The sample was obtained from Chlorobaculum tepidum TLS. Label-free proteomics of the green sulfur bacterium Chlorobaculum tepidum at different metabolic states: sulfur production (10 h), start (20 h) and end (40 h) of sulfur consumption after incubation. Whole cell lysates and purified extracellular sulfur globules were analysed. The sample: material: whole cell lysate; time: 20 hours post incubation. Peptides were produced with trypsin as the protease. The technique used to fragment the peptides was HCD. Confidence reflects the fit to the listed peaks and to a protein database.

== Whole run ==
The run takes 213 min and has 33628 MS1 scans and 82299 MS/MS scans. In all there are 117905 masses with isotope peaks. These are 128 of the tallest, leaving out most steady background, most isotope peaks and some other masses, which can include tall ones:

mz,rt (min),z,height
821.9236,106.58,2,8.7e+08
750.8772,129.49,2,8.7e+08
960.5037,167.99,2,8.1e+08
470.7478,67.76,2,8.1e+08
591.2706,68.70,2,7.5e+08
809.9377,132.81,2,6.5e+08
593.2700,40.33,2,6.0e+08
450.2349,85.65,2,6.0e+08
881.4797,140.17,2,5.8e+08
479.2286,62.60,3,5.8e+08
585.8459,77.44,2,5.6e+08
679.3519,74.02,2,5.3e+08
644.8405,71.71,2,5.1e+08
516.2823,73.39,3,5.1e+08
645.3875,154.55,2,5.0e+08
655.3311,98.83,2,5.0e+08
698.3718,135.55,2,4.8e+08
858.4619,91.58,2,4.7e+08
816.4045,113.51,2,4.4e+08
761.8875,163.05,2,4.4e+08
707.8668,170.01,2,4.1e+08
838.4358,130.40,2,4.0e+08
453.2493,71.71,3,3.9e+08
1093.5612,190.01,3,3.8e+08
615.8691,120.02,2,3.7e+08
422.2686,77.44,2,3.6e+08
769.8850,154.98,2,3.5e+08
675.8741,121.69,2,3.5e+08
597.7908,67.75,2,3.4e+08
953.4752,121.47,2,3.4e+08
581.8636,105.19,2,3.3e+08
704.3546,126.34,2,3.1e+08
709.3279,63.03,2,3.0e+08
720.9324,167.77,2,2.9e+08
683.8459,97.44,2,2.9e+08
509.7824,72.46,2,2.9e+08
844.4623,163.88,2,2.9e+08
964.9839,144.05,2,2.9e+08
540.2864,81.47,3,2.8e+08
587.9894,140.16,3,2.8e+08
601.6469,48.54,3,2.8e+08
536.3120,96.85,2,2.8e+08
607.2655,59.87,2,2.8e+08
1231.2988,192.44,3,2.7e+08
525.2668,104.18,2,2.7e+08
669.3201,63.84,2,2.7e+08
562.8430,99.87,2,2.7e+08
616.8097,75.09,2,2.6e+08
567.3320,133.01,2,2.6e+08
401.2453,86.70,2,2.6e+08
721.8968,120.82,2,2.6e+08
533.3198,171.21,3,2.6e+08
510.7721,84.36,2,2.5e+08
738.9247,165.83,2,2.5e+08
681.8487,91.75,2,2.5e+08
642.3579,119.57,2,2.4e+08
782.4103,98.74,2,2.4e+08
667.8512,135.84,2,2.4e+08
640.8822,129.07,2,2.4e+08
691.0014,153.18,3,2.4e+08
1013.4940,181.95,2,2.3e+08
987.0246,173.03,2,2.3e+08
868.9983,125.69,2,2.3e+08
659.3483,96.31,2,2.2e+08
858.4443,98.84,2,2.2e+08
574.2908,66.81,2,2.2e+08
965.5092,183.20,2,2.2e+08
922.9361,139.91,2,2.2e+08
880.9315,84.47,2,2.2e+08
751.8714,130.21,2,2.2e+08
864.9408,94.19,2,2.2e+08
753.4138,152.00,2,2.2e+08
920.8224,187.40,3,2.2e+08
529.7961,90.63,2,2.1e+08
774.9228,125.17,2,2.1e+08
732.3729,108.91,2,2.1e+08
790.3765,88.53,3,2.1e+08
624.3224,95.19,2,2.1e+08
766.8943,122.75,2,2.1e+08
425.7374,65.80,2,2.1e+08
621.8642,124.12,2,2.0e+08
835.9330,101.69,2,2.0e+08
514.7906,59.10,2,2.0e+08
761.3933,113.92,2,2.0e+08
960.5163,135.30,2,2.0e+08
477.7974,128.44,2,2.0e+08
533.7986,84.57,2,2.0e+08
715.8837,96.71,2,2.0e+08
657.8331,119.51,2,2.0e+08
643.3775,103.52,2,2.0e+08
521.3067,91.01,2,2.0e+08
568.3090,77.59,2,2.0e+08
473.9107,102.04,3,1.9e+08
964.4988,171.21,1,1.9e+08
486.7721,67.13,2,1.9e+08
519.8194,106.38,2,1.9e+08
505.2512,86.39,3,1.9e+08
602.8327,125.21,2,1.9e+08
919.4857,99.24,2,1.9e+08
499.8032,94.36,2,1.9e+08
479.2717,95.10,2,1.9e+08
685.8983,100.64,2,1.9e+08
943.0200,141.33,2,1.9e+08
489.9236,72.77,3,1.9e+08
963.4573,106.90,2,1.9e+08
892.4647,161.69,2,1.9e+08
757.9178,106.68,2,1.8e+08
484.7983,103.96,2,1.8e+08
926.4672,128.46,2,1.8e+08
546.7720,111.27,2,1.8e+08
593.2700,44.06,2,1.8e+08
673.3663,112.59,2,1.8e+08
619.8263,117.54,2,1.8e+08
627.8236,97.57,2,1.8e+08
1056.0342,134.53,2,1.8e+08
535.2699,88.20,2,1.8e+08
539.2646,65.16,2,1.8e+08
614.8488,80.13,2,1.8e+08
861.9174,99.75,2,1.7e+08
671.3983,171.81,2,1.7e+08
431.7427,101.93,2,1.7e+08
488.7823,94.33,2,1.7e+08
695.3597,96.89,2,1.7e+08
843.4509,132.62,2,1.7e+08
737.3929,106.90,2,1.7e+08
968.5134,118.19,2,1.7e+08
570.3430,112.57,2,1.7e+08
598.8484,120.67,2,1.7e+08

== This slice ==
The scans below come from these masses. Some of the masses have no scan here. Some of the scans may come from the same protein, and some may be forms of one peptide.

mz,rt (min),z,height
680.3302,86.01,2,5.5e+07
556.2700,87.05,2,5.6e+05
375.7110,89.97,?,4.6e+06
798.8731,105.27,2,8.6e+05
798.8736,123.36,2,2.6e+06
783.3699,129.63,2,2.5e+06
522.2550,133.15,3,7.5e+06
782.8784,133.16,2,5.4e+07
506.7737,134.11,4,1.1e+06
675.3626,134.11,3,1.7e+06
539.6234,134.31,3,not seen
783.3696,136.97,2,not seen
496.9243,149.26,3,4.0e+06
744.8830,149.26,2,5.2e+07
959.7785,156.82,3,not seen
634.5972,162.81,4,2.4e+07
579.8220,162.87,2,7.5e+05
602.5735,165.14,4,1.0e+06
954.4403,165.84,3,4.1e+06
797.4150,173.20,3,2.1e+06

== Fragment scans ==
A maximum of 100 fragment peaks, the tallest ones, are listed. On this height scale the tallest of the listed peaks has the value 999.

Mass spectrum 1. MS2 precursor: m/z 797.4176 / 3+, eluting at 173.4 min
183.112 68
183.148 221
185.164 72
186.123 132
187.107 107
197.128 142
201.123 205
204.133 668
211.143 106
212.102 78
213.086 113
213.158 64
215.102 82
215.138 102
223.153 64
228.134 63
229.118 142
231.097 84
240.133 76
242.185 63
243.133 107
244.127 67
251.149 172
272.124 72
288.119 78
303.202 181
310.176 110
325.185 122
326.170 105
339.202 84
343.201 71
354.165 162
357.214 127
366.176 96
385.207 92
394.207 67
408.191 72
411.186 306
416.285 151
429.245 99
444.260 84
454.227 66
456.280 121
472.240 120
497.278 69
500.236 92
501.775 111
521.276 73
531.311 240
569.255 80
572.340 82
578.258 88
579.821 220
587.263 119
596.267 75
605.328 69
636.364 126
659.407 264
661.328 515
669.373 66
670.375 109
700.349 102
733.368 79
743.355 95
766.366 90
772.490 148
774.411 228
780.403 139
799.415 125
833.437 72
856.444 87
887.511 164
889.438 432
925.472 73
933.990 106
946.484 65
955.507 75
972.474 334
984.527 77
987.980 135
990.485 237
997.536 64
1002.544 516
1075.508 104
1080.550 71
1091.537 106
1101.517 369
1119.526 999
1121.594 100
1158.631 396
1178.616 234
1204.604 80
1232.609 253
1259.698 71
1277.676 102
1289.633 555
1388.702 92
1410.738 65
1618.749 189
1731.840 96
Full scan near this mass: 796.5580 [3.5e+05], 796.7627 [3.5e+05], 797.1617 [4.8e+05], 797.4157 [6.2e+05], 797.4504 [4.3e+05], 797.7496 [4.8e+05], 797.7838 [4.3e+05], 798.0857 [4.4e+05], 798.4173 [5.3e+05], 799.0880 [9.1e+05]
Best hit: [Gln->pyro-Glu]-QELGIHLDTELGVDDLKDLVGK
Chance of being right: 0.99
Source protein: Pyruvate, phosphate dikinase (ppd, Q8KBV0)
Ions assigned:
185.16: internal LV-CO
186.12: y2-H2O+
187.11: y2-NH3+
201.12: internal LD-CO
204.13: y2+
213.09: a2+
213.16: internal LV
215.10: internal VD
215.14: internal EL-CO
223.15: internal IH-CO
229.12: internal LD
231.10: internal TE
242.19: internal LK
243.13: internal EL
244.13: internal KD
251.15: internal IH
272.12: internal GVD
303.20: y3+
326.17: a3+
354.17: b3+
357.21: internal DLK
366.18: internal HLD
385.21: internal LGVD
411.19: b4+
416.29: y4+
444.26: y8++
456.28: internal KDLV
472.24: internal DDLK
501.78: y9++
531.31: y5+
579.82: y11++
636.36: y12++
659.41: y6+
661.33: b6+
743.36: b14-H2O++
772.49: y7+
774.41: b7+
887.51: y8+
889.44: b8+
925.47: y17-NH3++
933.99: y17++
972.47: b9-H2O+
984.53: y9-H2O+
987.98: b18++
990.49: b9+
1002.54: y9+
1091.54: a10+
1101.52: b10-H2O+
1119.53: b10+
1158.63: y11+
1232.61: b11+
1289.63: b12+
1388.70: b13+
1618.75: b15+
1731.84: b16+

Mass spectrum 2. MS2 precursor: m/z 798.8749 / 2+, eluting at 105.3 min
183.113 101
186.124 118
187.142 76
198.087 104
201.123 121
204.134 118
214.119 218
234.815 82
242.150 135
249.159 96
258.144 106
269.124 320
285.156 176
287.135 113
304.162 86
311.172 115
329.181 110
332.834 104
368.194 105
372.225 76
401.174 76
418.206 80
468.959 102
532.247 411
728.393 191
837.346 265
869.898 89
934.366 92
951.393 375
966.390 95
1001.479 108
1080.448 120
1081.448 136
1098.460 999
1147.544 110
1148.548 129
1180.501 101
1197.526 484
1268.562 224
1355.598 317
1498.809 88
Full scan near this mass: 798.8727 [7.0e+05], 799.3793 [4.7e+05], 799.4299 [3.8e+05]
Best hit: GAISAVFNSW[Dioxidation]NNER
Chance of being right: 0.90
Source protein: Pyruvate, phosphate dikinase (ppd, Q8KBV0)
Ions assigned:
183.11: internal IS-H2O
201.12: internal IS
242.15: b3+
258.14: internal SAV
287.14: y2-NH3+
304.16: y2+
311.17: b4-H2O+
329.18: b4+
401.17: y3-NH3+
418.21: y3+
532.25: y4+
837.35: y6+
934.37: y7-NH3+
951.39: y7+
1080.45: y8-H2O+
1081.45: y8-H2O+ isotope
1098.46: y8+
1180.50: y9-NH3+
1197.53: y9+
1268.56: y10+
1355.60: y11+

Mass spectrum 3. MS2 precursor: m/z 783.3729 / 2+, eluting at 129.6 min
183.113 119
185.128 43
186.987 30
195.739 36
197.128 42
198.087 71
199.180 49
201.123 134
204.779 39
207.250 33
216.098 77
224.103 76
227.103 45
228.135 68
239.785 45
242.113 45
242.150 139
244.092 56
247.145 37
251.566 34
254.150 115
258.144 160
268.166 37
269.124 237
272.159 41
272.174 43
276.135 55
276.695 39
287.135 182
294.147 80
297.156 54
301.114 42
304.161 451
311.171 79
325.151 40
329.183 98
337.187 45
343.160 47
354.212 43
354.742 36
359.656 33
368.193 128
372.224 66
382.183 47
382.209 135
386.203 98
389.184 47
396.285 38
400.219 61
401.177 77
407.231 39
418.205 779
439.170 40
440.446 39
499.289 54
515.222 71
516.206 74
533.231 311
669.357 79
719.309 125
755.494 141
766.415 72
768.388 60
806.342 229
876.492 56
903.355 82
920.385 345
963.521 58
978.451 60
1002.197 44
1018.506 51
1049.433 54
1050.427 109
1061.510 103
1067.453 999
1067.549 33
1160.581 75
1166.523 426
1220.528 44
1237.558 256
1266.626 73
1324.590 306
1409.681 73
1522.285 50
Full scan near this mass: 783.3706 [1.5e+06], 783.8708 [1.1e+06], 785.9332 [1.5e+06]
Relative to scan 2, this peptide measures about 31.00 Da lighter. The peaks in common include that scan's b3+, b4+, y2+ and y3+. Shifted by that mass: that scan's y6+ to 806.34, y7+ to 920.39, y8+ to 1067.45, y9+ to 1166.52, y10+ to 1237.56.
Best hit: GAISAVFNSWN[Deamidated]NER
Chance of being right: 0.80
Other possibilities: GAISAVFNSWNN[Deamidated]ER (0.20)
Source protein: Pyruvate, phosphate dikinase (ppd, Q8KBV0)
Ions assigned (top candidate):
183.11: internal IS-H2O
185.13: internal AI
201.12: internal IS
216.10: internal NE-CO
242.15: b3+
244.09: internal NE
247.15: internal VF
254.15: internal AIS-H2O
258.14: internal SAV
272.16: internal AIS
287.14: y2-NH3+
304.16: y2+
311.17: b4-H2O+
329.18: b4+
372.22: a5+
382.21: b5-H2O+
400.22: b5+
401.18: y3-NH3+
418.21: y3+
499.29: b6+
515.22: y4-H2O+
516.21: y4-NH3+
533.23: y4+
719.31: y5+
806.34: y6+
903.36: y7-NH3+
920.39: y7+
1049.43: y8-H2O+
1050.43: y8-NH3+
1067.45: y8+
1166.52: y9+
1220.53: y10-NH3+
1237.56: y10+
1324.59: y11+

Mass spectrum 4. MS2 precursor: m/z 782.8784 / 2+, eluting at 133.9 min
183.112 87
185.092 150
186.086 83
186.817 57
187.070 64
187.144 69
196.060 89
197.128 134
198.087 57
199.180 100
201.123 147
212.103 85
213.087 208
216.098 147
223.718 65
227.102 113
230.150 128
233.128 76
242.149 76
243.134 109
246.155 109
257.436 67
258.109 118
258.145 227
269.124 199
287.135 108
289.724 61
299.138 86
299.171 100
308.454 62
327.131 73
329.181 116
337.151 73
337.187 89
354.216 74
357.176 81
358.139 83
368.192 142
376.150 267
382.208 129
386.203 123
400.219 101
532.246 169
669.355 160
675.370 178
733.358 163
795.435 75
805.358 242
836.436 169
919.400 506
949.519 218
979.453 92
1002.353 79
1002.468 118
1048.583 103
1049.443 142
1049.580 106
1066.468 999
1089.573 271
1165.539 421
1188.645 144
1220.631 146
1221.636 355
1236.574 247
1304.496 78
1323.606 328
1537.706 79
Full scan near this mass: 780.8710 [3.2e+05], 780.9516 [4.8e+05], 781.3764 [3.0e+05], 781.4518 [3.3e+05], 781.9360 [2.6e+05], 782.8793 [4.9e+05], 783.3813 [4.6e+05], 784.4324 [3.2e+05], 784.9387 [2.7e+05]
Against scan 2, this peptide measures about 31.99 Da lighter. Shared peaks include scan 2's b3+, b4+ and y4+. Moved by the same mass: that scan's y6+ to 805.36, y7+ to 919.40, y8+ to 1066.47, y9+ to 1165.54, y10+ to 1236.57.
Best hit: GAISAVFNSWNNER
Chance of being right: 0.99
Source protein: Pyruvate, phosphate dikinase (ppd, Q8KBV0)
Ions assigned:
242.15: b3+
258.15: internal SAV
287.14: y2-NH3+
329.18: b4+
382.21: b5-H2O+
400.22: b5+
532.25: y4+
805.36: y6+
919.40: y7+
1049.44: y8-NH3+
1066.47: y8+
1165.54: y9+
1236.57: y10+
1323.61: y11+

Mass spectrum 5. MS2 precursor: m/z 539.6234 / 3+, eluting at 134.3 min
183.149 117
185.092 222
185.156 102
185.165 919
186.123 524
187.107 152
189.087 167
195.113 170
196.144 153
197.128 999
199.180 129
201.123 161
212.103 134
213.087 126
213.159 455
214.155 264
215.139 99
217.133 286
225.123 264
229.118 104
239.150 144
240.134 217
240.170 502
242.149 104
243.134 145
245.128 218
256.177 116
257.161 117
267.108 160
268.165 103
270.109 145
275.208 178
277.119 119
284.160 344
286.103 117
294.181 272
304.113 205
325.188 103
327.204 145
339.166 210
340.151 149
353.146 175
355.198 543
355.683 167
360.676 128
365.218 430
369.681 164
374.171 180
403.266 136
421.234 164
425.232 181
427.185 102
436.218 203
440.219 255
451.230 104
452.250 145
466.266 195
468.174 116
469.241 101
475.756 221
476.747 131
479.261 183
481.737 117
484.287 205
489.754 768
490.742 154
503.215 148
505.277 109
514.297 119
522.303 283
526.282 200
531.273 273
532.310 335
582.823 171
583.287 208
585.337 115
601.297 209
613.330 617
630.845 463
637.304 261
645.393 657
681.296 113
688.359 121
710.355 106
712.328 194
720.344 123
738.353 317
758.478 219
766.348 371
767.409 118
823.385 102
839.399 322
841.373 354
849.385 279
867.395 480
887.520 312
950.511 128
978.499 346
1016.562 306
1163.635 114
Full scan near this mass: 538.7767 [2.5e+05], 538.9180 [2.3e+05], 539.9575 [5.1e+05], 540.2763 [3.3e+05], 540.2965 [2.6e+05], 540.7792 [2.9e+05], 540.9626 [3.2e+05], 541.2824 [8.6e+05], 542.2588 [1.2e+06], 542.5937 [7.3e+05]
Best hit: QIDPFEEILEQKK
Chance of being right: 0.99
Source protein: Pyruvate, phosphate dikinase (ppd, Q8KBV0)
Ions assigned:
214.16: a2+
225.12: b2-NH3+
242.15: b2+
275.21: y2+
339.17: b3-H2O+
340.15: b3-NH3+
374.17: internal PFE
403.27: y3+
436.22: b4-H2O+
503.22: internal PFEE
514.30: y4-H2O+
532.31: y4+
583.29: b5-H2O+
601.30: b5+
630.85: y10++
645.39: y5+
688.36: y11++
712.33: b6-H2O+
758.48: y6+
841.37: b7-H2O+
887.52: y7+
1016.56: y8+
1163.64: y9+

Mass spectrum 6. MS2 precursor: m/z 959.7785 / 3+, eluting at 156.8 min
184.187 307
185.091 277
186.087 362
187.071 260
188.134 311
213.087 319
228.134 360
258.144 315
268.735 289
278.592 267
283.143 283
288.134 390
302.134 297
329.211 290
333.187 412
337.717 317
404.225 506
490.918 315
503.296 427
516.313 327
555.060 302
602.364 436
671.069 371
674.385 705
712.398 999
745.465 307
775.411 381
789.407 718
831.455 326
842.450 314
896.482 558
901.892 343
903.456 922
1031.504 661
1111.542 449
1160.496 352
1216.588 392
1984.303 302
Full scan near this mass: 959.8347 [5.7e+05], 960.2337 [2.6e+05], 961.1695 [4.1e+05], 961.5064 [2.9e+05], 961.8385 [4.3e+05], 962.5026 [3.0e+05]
Best hit: DAATGDNIFYGEFLM[Oxidation]NAQGEDVVAGTR
Chance of being right: 0.90
Source protein: Pyruvate, phosphate dikinase (ppd, Q8KBV0)
Ions assigned:
187.07: b2+
228.13: internal VAG
333.19: y3+
404.23: y4+
503.30: y5+
602.36: y6+
903.46: y9+
1031.50: y10+
1216.59: y12+

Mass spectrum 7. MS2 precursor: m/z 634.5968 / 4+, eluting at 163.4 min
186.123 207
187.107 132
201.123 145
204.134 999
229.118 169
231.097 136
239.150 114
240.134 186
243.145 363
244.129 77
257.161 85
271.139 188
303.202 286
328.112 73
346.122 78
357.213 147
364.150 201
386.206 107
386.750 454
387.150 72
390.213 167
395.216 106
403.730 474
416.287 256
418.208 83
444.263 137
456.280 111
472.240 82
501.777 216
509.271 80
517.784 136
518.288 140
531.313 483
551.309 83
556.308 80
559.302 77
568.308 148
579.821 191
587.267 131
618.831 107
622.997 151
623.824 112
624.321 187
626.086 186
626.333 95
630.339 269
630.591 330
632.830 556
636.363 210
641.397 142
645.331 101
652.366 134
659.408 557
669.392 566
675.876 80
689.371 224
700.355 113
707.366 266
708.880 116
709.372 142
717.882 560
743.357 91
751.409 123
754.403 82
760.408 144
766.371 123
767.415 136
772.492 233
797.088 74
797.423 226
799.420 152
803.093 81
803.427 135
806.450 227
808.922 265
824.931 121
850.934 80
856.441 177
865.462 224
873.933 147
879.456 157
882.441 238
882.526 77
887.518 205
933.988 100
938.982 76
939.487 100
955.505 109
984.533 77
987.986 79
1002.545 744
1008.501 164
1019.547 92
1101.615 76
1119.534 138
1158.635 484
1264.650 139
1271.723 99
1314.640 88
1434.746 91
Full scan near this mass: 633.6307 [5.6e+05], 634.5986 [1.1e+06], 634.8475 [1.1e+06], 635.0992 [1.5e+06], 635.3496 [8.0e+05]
Relative to scan 1, the neutral mass is about 145.13 Da heavier. Shared peaks include scan 1's y8+, y8++, y9+, y9++, y11+, y11++, y12++ and y17++. Moved by the same mass: scan 1's b4+ to 556.31 (b5+ here), b6+ to 806.45 (b7+ here), b10+ to 1264.65 (b11+ here), b12+ to 1434.75 (b13+ here).
Best hit: KQELGIHLDTELGVDDLKDLVGK
Chance of being right: 0.99
Source protein: Pyruvate, phosphate dikinase (ppd, Q8KBV0)
Ions assigned:
186.12: y2-H2O+
187.11: y2-NH3+
201.12: internal LD-CO
204.13: y2+
229.12: internal LD
231.10: internal TE
239.15: b2-H2O+
240.13: b2-NH3+
244.13: internal KD
257.16: b2+
303.20: y3+
328.11: internal DTE-H2O
346.12: internal DTE
357.21: internal DLK
386.21: b3+
386.75: y7++
387.15: internal GVDD
395.22: b7-NH3++
403.73: b7++
416.29: y4+
444.26: y8++
456.28: internal KDLV
472.24: internal DDLK
501.78: y9++
509.27: b9-NH3++
517.78: b9++
518.29: b9++ isotope
531.31: y5+
551.31: y10++
556.31: b5+
559.30: b10-H2O++
568.31: b10++
579.82: y11++
623.00: y17+++
623.82: b11-H2O++
624.32: b11-NH3++
630.34: precursor-NH3++++
630.59: precursor-NH3++++ isotope
632.83: b11++
636.36: y12++
641.40: y6-H2O+
652.37: b6-NH3+
659.41: y6+
669.39: b6+
689.37: b12++
707.37: b19+++
708.88: b13-H2O++
709.37: b13-NH3++
717.88: b13++
751.41: y14++
760.41: y21+++
767.42: b14++
772.49: y7+
797.09: b22+++
803.09: y22+++
803.43: y22+++ isotope
806.45: b7+
808.92: y15++
824.93: b15++
865.46: y16++
873.93: b16-NH3++
882.44: b16++
887.52: y8+
933.99: y17++
938.98: b17++
939.49: b17++ isotope
984.53: y9-H2O+
1002.55: y9+
1101.62: y10+
1158.64: y11+
1264.65: b11+
1271.72: y12+
1434.75: b13+

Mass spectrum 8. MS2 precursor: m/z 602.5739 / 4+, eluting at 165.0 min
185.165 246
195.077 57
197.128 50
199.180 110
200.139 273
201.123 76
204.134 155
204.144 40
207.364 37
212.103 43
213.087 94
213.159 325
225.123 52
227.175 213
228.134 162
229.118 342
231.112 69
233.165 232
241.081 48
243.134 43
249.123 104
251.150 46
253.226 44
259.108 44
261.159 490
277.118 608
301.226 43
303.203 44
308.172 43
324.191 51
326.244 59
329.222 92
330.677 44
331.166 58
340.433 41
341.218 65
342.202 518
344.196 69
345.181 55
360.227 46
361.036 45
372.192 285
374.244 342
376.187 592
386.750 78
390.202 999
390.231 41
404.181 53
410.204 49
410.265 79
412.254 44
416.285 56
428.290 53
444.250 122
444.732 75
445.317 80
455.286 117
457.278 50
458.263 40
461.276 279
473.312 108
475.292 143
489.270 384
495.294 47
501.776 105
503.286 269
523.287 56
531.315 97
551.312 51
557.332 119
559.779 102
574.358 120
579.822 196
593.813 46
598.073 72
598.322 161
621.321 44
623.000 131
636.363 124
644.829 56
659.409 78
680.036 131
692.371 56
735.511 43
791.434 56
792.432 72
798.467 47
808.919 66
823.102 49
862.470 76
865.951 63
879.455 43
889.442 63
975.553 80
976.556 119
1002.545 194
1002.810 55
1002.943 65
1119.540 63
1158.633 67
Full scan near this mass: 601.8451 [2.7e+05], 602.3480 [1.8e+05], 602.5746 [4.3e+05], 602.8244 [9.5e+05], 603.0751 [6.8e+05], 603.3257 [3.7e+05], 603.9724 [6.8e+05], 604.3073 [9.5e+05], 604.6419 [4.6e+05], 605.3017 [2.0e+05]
Compared with scan 1, this peptide measures about 17.04 Da heavier. Shared peaks include scan 1's y4+, y5+, y6+, y9+, y9++, y11+, y11++ and y12++. Shifted by that mass: that scan's b7+ to 791.43.
Best hit: QELGIHLDTELGVDDLKDLVGK
Chance of being right: 0.99
Source protein: Pyruvate, phosphate dikinase (ppd, Q8KBV0)
Ions assigned:
204.13: y2+
241.08: b2-NH3+
303.20: y3+
330.68: b6-H2O++
331.17: b6-NH3++
386.75: y7++
410.20: b4-H2O+
416.29: y4+
444.73: b8-H2O++
501.78: y9++
523.29: b5-H2O+
531.32: y5+
551.31: y10++
559.78: b10-H2O++
579.82: y11++
598.07: precursor-H2O++++
598.32: precursor-NH3++++
623.00: y17+++
636.36: y12++
644.83: b12-H2O++
659.41: y6+
692.37: y13-NH3++
791.43: b7+
808.92: y15++
889.44: b8-NH3+
1002.55: y9+
1119.54: b10-NH3+
1158.63: y11+

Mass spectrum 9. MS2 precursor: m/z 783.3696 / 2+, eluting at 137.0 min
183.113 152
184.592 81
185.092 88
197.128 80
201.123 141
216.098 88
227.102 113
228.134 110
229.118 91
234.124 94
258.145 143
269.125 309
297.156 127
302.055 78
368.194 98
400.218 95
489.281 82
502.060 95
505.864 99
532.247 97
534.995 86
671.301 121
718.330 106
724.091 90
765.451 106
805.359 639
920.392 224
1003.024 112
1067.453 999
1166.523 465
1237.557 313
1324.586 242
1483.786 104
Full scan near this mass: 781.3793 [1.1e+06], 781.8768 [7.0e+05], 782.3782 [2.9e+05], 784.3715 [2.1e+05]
Compared with scan 4, this peptide measures about 0.98 Da heavier. Shared peaks include that scan's b5+, y4+ and y6+. Shifted by that mass: scan 4's y7+ to 920.39, y8+ to 1067.45, y9+ to 1166.52, y10+ to 1237.56, y11+ to 1324.59.
Best hit: GAISAVFN[Deamidated]SWNNER
Chance of being right: 0.99
Source protein: Pyruvate, phosphate dikinase (ppd, Q8KBV0)
Ions assigned:
183.11: internal IS-H2O
201.12: internal IS
258.15: internal SAV
400.22: b5+
532.25: y4+
718.33: y5+
805.36: y6+
920.39: y7+
1067.45: y8+
1166.52: y9+
1237.56: y10+
1324.59: y11+

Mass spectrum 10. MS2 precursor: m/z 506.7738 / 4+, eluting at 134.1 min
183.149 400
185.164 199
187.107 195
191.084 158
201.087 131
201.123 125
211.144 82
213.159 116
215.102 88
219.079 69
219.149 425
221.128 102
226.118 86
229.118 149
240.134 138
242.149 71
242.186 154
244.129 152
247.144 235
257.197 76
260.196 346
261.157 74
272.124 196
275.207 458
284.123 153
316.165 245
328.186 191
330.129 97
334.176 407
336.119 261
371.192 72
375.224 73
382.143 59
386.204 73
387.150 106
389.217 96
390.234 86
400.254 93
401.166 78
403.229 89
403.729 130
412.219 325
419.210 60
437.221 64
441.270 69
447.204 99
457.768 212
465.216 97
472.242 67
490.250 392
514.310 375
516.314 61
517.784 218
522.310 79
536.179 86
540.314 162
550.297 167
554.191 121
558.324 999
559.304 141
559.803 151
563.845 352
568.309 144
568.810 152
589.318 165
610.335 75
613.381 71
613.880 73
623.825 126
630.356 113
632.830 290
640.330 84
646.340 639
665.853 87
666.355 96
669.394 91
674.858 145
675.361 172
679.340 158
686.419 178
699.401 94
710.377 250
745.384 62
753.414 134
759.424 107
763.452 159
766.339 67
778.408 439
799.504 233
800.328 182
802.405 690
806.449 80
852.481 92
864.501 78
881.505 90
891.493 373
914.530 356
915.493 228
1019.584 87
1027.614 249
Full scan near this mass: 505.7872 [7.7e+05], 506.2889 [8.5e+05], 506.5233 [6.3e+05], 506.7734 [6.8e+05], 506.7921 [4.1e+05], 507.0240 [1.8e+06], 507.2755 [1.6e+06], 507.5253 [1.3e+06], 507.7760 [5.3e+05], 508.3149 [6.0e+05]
Best hit: KQELGIHLDTELGVDDLK as its M+1 isotope
Chance of being right: 0.99
Source protein: Pyruvate, phosphate dikinase (ppd, Q8KBV0)
Ions assigned:
240.13: b2-NH3+
242.19: y2-H2O+
260.20: y2+
375.22: y3+
386.20: b3+
403.73: b7++
472.24: y4-H2O+
490.25: y4+
517.78: b9++
559.30: b10-H2O++
559.80: b10-H2O++ isotope
568.31: b10++
568.81: b10++ isotope
589.32: y5+
623.83: b11-H2O++
632.83: b11++
646.34: y6+
669.39: b6+
759.42: y7+
806.45: b7+

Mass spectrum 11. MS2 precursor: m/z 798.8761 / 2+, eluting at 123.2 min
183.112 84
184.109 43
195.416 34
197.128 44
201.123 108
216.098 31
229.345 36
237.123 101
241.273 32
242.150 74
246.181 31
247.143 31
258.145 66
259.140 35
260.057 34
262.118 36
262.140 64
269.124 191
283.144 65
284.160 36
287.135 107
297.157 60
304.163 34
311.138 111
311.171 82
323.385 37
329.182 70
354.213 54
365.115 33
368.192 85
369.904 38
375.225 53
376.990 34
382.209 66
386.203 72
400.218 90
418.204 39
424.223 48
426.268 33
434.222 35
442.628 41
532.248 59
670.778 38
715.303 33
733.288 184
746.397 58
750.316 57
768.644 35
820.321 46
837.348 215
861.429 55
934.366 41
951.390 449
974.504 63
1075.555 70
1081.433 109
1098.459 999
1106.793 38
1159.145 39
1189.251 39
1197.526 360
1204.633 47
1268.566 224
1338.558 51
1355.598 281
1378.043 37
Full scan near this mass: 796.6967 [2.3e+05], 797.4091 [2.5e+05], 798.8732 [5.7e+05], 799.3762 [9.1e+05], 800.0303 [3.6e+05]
Same precursor as scan 2, but 18 min later. Shared peaks include that scan's y3+, y4+, y6+, y7+, y8+, y9+, y10+ and y11+.
Best hit: GAISAVFNSW[Dioxidation]NNER
Chance of being right: 0.90
Source protein: Pyruvate, phosphate dikinase (ppd, Q8KBV0)
Ions assigned:
183.11: internal IS-H2O
201.12: internal IS
242.15: b3+
247.14: internal VF
258.15: internal SAV
262.12: internal FN
287.14: y2-NH3+
304.16: y2+
311.17: b4-H2O+
329.18: b4+
382.21: b5-H2O+
400.22: b5+
418.20: y3+
532.25: y4+
733.29: y5-NH3+
750.32: y5+
820.32: y6-NH3+
837.35: y6+
934.37: y7-NH3+
951.39: y7+
1081.43: y8-NH3+
1098.46: y8+
1197.53: y9+
1268.57: y10+
1338.56: y11-NH3+
1355.60: y11+

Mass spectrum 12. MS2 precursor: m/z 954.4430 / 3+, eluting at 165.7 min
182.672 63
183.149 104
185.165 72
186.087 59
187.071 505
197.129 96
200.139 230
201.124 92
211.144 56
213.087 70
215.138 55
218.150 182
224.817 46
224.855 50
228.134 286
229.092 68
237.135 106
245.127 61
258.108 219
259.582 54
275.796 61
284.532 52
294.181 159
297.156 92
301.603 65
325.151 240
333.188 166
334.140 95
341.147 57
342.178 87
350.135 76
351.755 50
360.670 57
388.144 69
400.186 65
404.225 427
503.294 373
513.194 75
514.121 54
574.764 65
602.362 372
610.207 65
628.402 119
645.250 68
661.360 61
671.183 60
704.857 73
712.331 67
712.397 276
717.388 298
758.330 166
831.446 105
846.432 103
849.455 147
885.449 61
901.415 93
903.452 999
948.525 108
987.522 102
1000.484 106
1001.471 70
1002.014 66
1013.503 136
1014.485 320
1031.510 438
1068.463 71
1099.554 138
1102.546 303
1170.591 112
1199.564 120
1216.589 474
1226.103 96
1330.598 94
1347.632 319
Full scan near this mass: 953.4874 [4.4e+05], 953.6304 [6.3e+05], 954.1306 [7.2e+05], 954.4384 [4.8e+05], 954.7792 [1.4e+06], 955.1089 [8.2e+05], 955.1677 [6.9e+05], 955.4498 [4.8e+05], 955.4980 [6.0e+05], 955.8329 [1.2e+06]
Relative to scan 6, the neutral mass is about 16.01 Da lighter. The peaks in common include that scan's b2+, y3+, y4+, y5+, y6+, y9+, y10+ and y12+.
Best hit: DAATGDNIFYGEFLMNAQGEDVVAGTR
Chance of being right: 0.99
Source protein: Pyruvate, phosphate dikinase (ppd, Q8KBV0)
Ions assigned:
186.09: internal NA
187.07: b2+
200.14: internal NI-CO
228.13: internal NI
258.11: b3+
333.19: y3+
334.14: internal GEF
341.15: b4-H2O+
350.14: internal YGE
388.14: internal TGDN
400.19: internal GDNI
404.23: y4+
503.29: y5+
513.19: b6-H2O+
602.36: y6+
645.25: b7+
717.39: y7+
758.33: b8+
846.43: y8+
885.45: y9-H2O+
903.45: y9+
1013.50: y10-H2O+
1014.49: y10-NH3+
1031.51: y10+
1068.46: b10+
1102.55: y11+
1199.56: y12-NH3+
1216.59: y12+
1330.60: y13-NH3+
1347.63: y13+

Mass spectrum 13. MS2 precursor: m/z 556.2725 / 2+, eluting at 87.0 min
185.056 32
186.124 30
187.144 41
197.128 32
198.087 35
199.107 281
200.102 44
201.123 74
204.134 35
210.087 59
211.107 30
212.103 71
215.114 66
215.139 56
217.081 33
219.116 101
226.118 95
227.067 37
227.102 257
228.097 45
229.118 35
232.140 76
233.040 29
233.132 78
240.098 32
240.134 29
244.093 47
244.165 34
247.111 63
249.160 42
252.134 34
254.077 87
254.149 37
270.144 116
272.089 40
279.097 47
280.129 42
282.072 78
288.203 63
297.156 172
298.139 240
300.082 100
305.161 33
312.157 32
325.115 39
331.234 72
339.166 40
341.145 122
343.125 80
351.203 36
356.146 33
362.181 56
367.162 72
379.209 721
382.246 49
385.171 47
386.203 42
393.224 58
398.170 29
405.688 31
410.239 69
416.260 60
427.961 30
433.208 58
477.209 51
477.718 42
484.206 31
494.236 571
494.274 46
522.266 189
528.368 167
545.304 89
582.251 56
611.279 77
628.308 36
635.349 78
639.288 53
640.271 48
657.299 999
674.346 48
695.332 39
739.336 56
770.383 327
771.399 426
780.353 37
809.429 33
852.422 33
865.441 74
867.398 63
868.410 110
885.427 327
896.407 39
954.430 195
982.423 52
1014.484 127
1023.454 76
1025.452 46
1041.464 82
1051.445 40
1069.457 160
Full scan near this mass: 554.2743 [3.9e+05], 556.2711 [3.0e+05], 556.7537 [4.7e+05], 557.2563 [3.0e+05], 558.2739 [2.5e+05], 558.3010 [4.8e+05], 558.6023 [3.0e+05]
Best hit: PENPEEQLR
Chance of being right: 0.99
Source protein: Pyruvate, phosphate dikinase (ppd, Q8KBV0)
Ions assigned:
199.11: a2+
227.10: b2+
288.20: y2+
341.15: b3+
356.15: internal PEE
386.20: y6++
416.26: y3+
484.21: internal PEEQ
545.30: y4+
674.35: y5+
771.40: y6+
868.41: y7-NH3+
1014.48: y8+

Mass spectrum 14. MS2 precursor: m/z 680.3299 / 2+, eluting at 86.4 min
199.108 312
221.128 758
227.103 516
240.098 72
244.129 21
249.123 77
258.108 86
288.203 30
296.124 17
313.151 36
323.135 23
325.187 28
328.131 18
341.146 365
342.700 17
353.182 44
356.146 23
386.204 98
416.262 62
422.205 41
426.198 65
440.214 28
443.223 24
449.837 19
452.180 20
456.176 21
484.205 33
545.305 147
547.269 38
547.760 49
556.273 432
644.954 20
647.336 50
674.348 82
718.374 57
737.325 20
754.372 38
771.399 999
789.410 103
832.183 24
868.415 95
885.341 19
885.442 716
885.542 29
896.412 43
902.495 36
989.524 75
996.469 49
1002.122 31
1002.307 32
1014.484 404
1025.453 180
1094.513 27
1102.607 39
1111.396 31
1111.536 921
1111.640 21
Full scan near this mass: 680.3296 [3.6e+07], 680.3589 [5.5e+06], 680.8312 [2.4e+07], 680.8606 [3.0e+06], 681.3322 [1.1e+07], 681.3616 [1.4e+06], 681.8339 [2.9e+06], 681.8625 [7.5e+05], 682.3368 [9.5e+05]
Relative to scan 13, the neutral mass is about 248.11 Da heavier. Recurring here: scan 13's y2+, y3+, y4+, y5+, y6+, y6++ and y8+.
Best hit: TFPENPEEQLR
Chance of being right: 0.99
Source protein: Pyruvate, phosphate dikinase (ppd, Q8KBV0)
Ions assigned:
199.11: internal PE-CO
221.13: a2+
227.10: internal PE
249.12: b2+
288.20: y2+
323.14: internal PEN-H2O
341.15: internal PEN
356.15: internal PEE
386.20: y6++
416.26: y3+
443.22: y7++
484.21: internal PEEQ
545.31: y4+
547.27: y9-H2O++
547.76: y9-NH3++
556.27: y9++
674.35: y5+
754.37: y6-NH3+
771.40: y6+
868.42: y7-NH3+
885.44: y7+
996.47: y8-H2O+
1014.48: y8+
1094.51: y9-NH3+
1111.54: y9+
Likely co-fragmented peptide: EQISIAAGGSLEGK, 2+, precursor 680.36. Ions: b2+ 258.11, y7+ 647.34, y8+ 718.37, y9+ 789.41, y10+ 902.50, y11+ 989.52, y12+ 1102.61

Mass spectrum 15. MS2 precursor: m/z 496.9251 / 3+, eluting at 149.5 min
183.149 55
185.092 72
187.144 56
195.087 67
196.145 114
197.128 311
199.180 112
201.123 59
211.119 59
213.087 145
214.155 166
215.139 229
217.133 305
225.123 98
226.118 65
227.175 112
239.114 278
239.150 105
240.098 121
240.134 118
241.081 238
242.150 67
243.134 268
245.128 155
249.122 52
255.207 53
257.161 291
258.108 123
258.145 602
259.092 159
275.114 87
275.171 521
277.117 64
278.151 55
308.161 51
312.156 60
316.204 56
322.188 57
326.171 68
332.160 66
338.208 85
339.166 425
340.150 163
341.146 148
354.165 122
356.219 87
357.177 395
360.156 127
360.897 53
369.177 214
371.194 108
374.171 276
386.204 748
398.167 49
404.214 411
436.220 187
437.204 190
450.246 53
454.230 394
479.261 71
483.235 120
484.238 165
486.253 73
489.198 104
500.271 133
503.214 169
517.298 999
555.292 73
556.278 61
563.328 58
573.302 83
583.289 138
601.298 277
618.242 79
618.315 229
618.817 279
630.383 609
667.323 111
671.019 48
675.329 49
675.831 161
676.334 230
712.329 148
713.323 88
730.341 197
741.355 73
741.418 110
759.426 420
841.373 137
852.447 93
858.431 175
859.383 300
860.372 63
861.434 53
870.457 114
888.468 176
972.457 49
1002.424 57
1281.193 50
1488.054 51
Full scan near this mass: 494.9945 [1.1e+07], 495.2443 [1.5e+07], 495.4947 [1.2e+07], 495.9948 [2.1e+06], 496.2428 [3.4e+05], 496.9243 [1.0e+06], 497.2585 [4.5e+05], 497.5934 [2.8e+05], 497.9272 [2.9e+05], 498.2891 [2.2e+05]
Compared with scan 5, this peptide measures about 128.09 Da lighter. The peaks in common include scan 5's b2+ and b5+. Shifted by that mass: scan 5's y3+ to 275.17 (y2+ here), y4+ to 404.21 (y3+ here), y5+ to 517.30 (y4+ here), y6+ to 630.38 (y5+ here), y7+ to 759.43 (y6+ here).
Best hit: QIDPFEEILEQK
Chance of being right: 0.99
Source protein: Pyruvate, phosphate dikinase (ppd, Q8KBV0)
Ions assigned:
185.09: internal DP-CO
199.18: internal IL-CO
213.09: internal DP
214.16: a2+
215.14: internal EI-CO
217.13: internal PF-CO
225.12: b2-NH3+
227.18: internal IL
240.10: internal EQ-H2O
241.08: internal EE-H2O
242.15: b2+
243.13: internal EI
245.13: internal PF
249.12: internal FE-CO
257.16: y2-H2O+
258.11: internal EQ
258.15: y2-NH3+
259.09: internal EE
275.17: y2+
277.12: internal FE
326.17: internal IDP
338.21: internal EIL-H2O
339.17: b3-H2O+
340.15: b3-NH3+
356.22: internal EIL
357.18: b3+
360.16: internal DPF
371.19: internal LEQ
374.17: internal PFE
386.20: y3-H2O+
404.21: y3+
436.22: b4-H2O+
437.20: b4-NH3+
454.23: b4+
489.20: internal DPFE
500.27: y4-NH3+
503.21: internal PFEE
517.30: y4+
573.30: a5+
583.29: b5-H2O+
601.30: b5+
630.38: y5+
712.33: b6-H2O+
730.34: b6+
741.42: y6-H2O+
759.43: y6+
841.37: b7-H2O+
859.38: b7+
870.46: y7-H2O+
888.47: y7+

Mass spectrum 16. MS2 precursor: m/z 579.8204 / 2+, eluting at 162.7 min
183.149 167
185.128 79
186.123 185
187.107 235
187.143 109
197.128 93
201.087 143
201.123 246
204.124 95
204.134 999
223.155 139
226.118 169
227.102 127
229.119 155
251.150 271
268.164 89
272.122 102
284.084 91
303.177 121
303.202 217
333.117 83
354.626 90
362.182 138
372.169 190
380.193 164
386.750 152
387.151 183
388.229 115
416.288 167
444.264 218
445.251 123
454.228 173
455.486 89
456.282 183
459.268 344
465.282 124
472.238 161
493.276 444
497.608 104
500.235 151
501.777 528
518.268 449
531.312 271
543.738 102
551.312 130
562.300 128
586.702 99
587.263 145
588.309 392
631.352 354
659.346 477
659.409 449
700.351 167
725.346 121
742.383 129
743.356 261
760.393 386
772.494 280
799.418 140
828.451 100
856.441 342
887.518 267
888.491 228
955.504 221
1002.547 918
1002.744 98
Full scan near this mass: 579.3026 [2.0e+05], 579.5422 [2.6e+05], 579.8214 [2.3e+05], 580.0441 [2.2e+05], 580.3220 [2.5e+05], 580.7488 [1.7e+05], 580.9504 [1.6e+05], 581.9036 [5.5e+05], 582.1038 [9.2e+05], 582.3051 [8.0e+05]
Against scan 8, the neutral mass is about 1248.64 Da lighter. Shared peaks include that scan's y3+, y4+, y5+, y6+, y7++, y9+, y9++ and y10++.
Best hit: GVDDLKDLVGK
Chance of being right: 0.99
Source protein: Pyruvate, phosphate dikinase (ppd, Q8KBV0)
Ions assigned:
186.12: y2-H2O+
187.11: y2-NH3+
201.12: internal DL-CO
204.13: y2+
229.12: internal DL
272.12: b3+
303.20: y3+
386.75: y7++
387.15: b4+
416.29: y4+
444.26: y8++
456.28: internal KDLV
472.24: a5+
500.24: b5+
501.78: y9++
531.31: y5+
551.31: y10++
659.41: y6+
725.35: b7-H2O+
743.36: b7+
772.49: y7+
828.45: a8+
856.44: b8+
887.52: y8+
955.50: b9+
1002.55: y9+

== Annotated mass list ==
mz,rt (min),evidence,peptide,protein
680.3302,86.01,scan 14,TFPENPEEQLR,ppd
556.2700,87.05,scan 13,PENPEEQLR,ppd
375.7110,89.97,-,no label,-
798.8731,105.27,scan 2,GAISAVFNSW[Dioxidation]NNER,ppd
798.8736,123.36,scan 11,GAISAVFNSW[Dioxidation]NNER,ppd
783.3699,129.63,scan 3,GAISAVFNSWN[Deamidated]NER (site uncertain),ppd
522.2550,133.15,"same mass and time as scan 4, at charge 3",GAISAVFNSWNNER,ppd
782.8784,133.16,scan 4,GAISAVFNSWNNER,ppd
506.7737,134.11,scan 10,KQELGIHLDTELGVDDLK as its M+1 isotope,ppd
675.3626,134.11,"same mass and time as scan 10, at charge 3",KQELGIHLDTELGVDDLK as its M+1 isotope,ppd
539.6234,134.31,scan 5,QIDPFEEILEQKK,ppd
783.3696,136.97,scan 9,GAISAVFN[Deamidated]SWNNER,ppd
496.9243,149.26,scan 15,QIDPFEEILEQK,ppd
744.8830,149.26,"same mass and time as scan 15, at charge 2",QIDPFEEILEQK,ppd
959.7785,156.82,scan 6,DAATGDNIFYGEFLM[Oxidation]NAQGEDVVAGTR,ppd
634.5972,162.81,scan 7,KQELGIHLDTELGVDDLKDLVGK,ppd
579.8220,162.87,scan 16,GVDDLKDLVGK,ppd
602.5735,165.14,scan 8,QELGIHLDTELGVDDLKDLVGK,ppd
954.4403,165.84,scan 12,DAATGDNIFYGEFLMNAQGEDVVAGTR,ppd
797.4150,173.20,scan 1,[Gln->pyro-Glu]-QELGIHLDTELGVDDLKDLVGK,ppd

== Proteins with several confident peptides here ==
- Scans 1, 2, 3, 4, 5, 6, 7, 8, 9, 10, 11, 12, 13, 14, 15 and 16: 10 peptides of Pyruvate, phosphate dikinase (ppd, Q8KBV0). These scans cover residues 171-205, 217-241 and 282-308 of its 915 residues.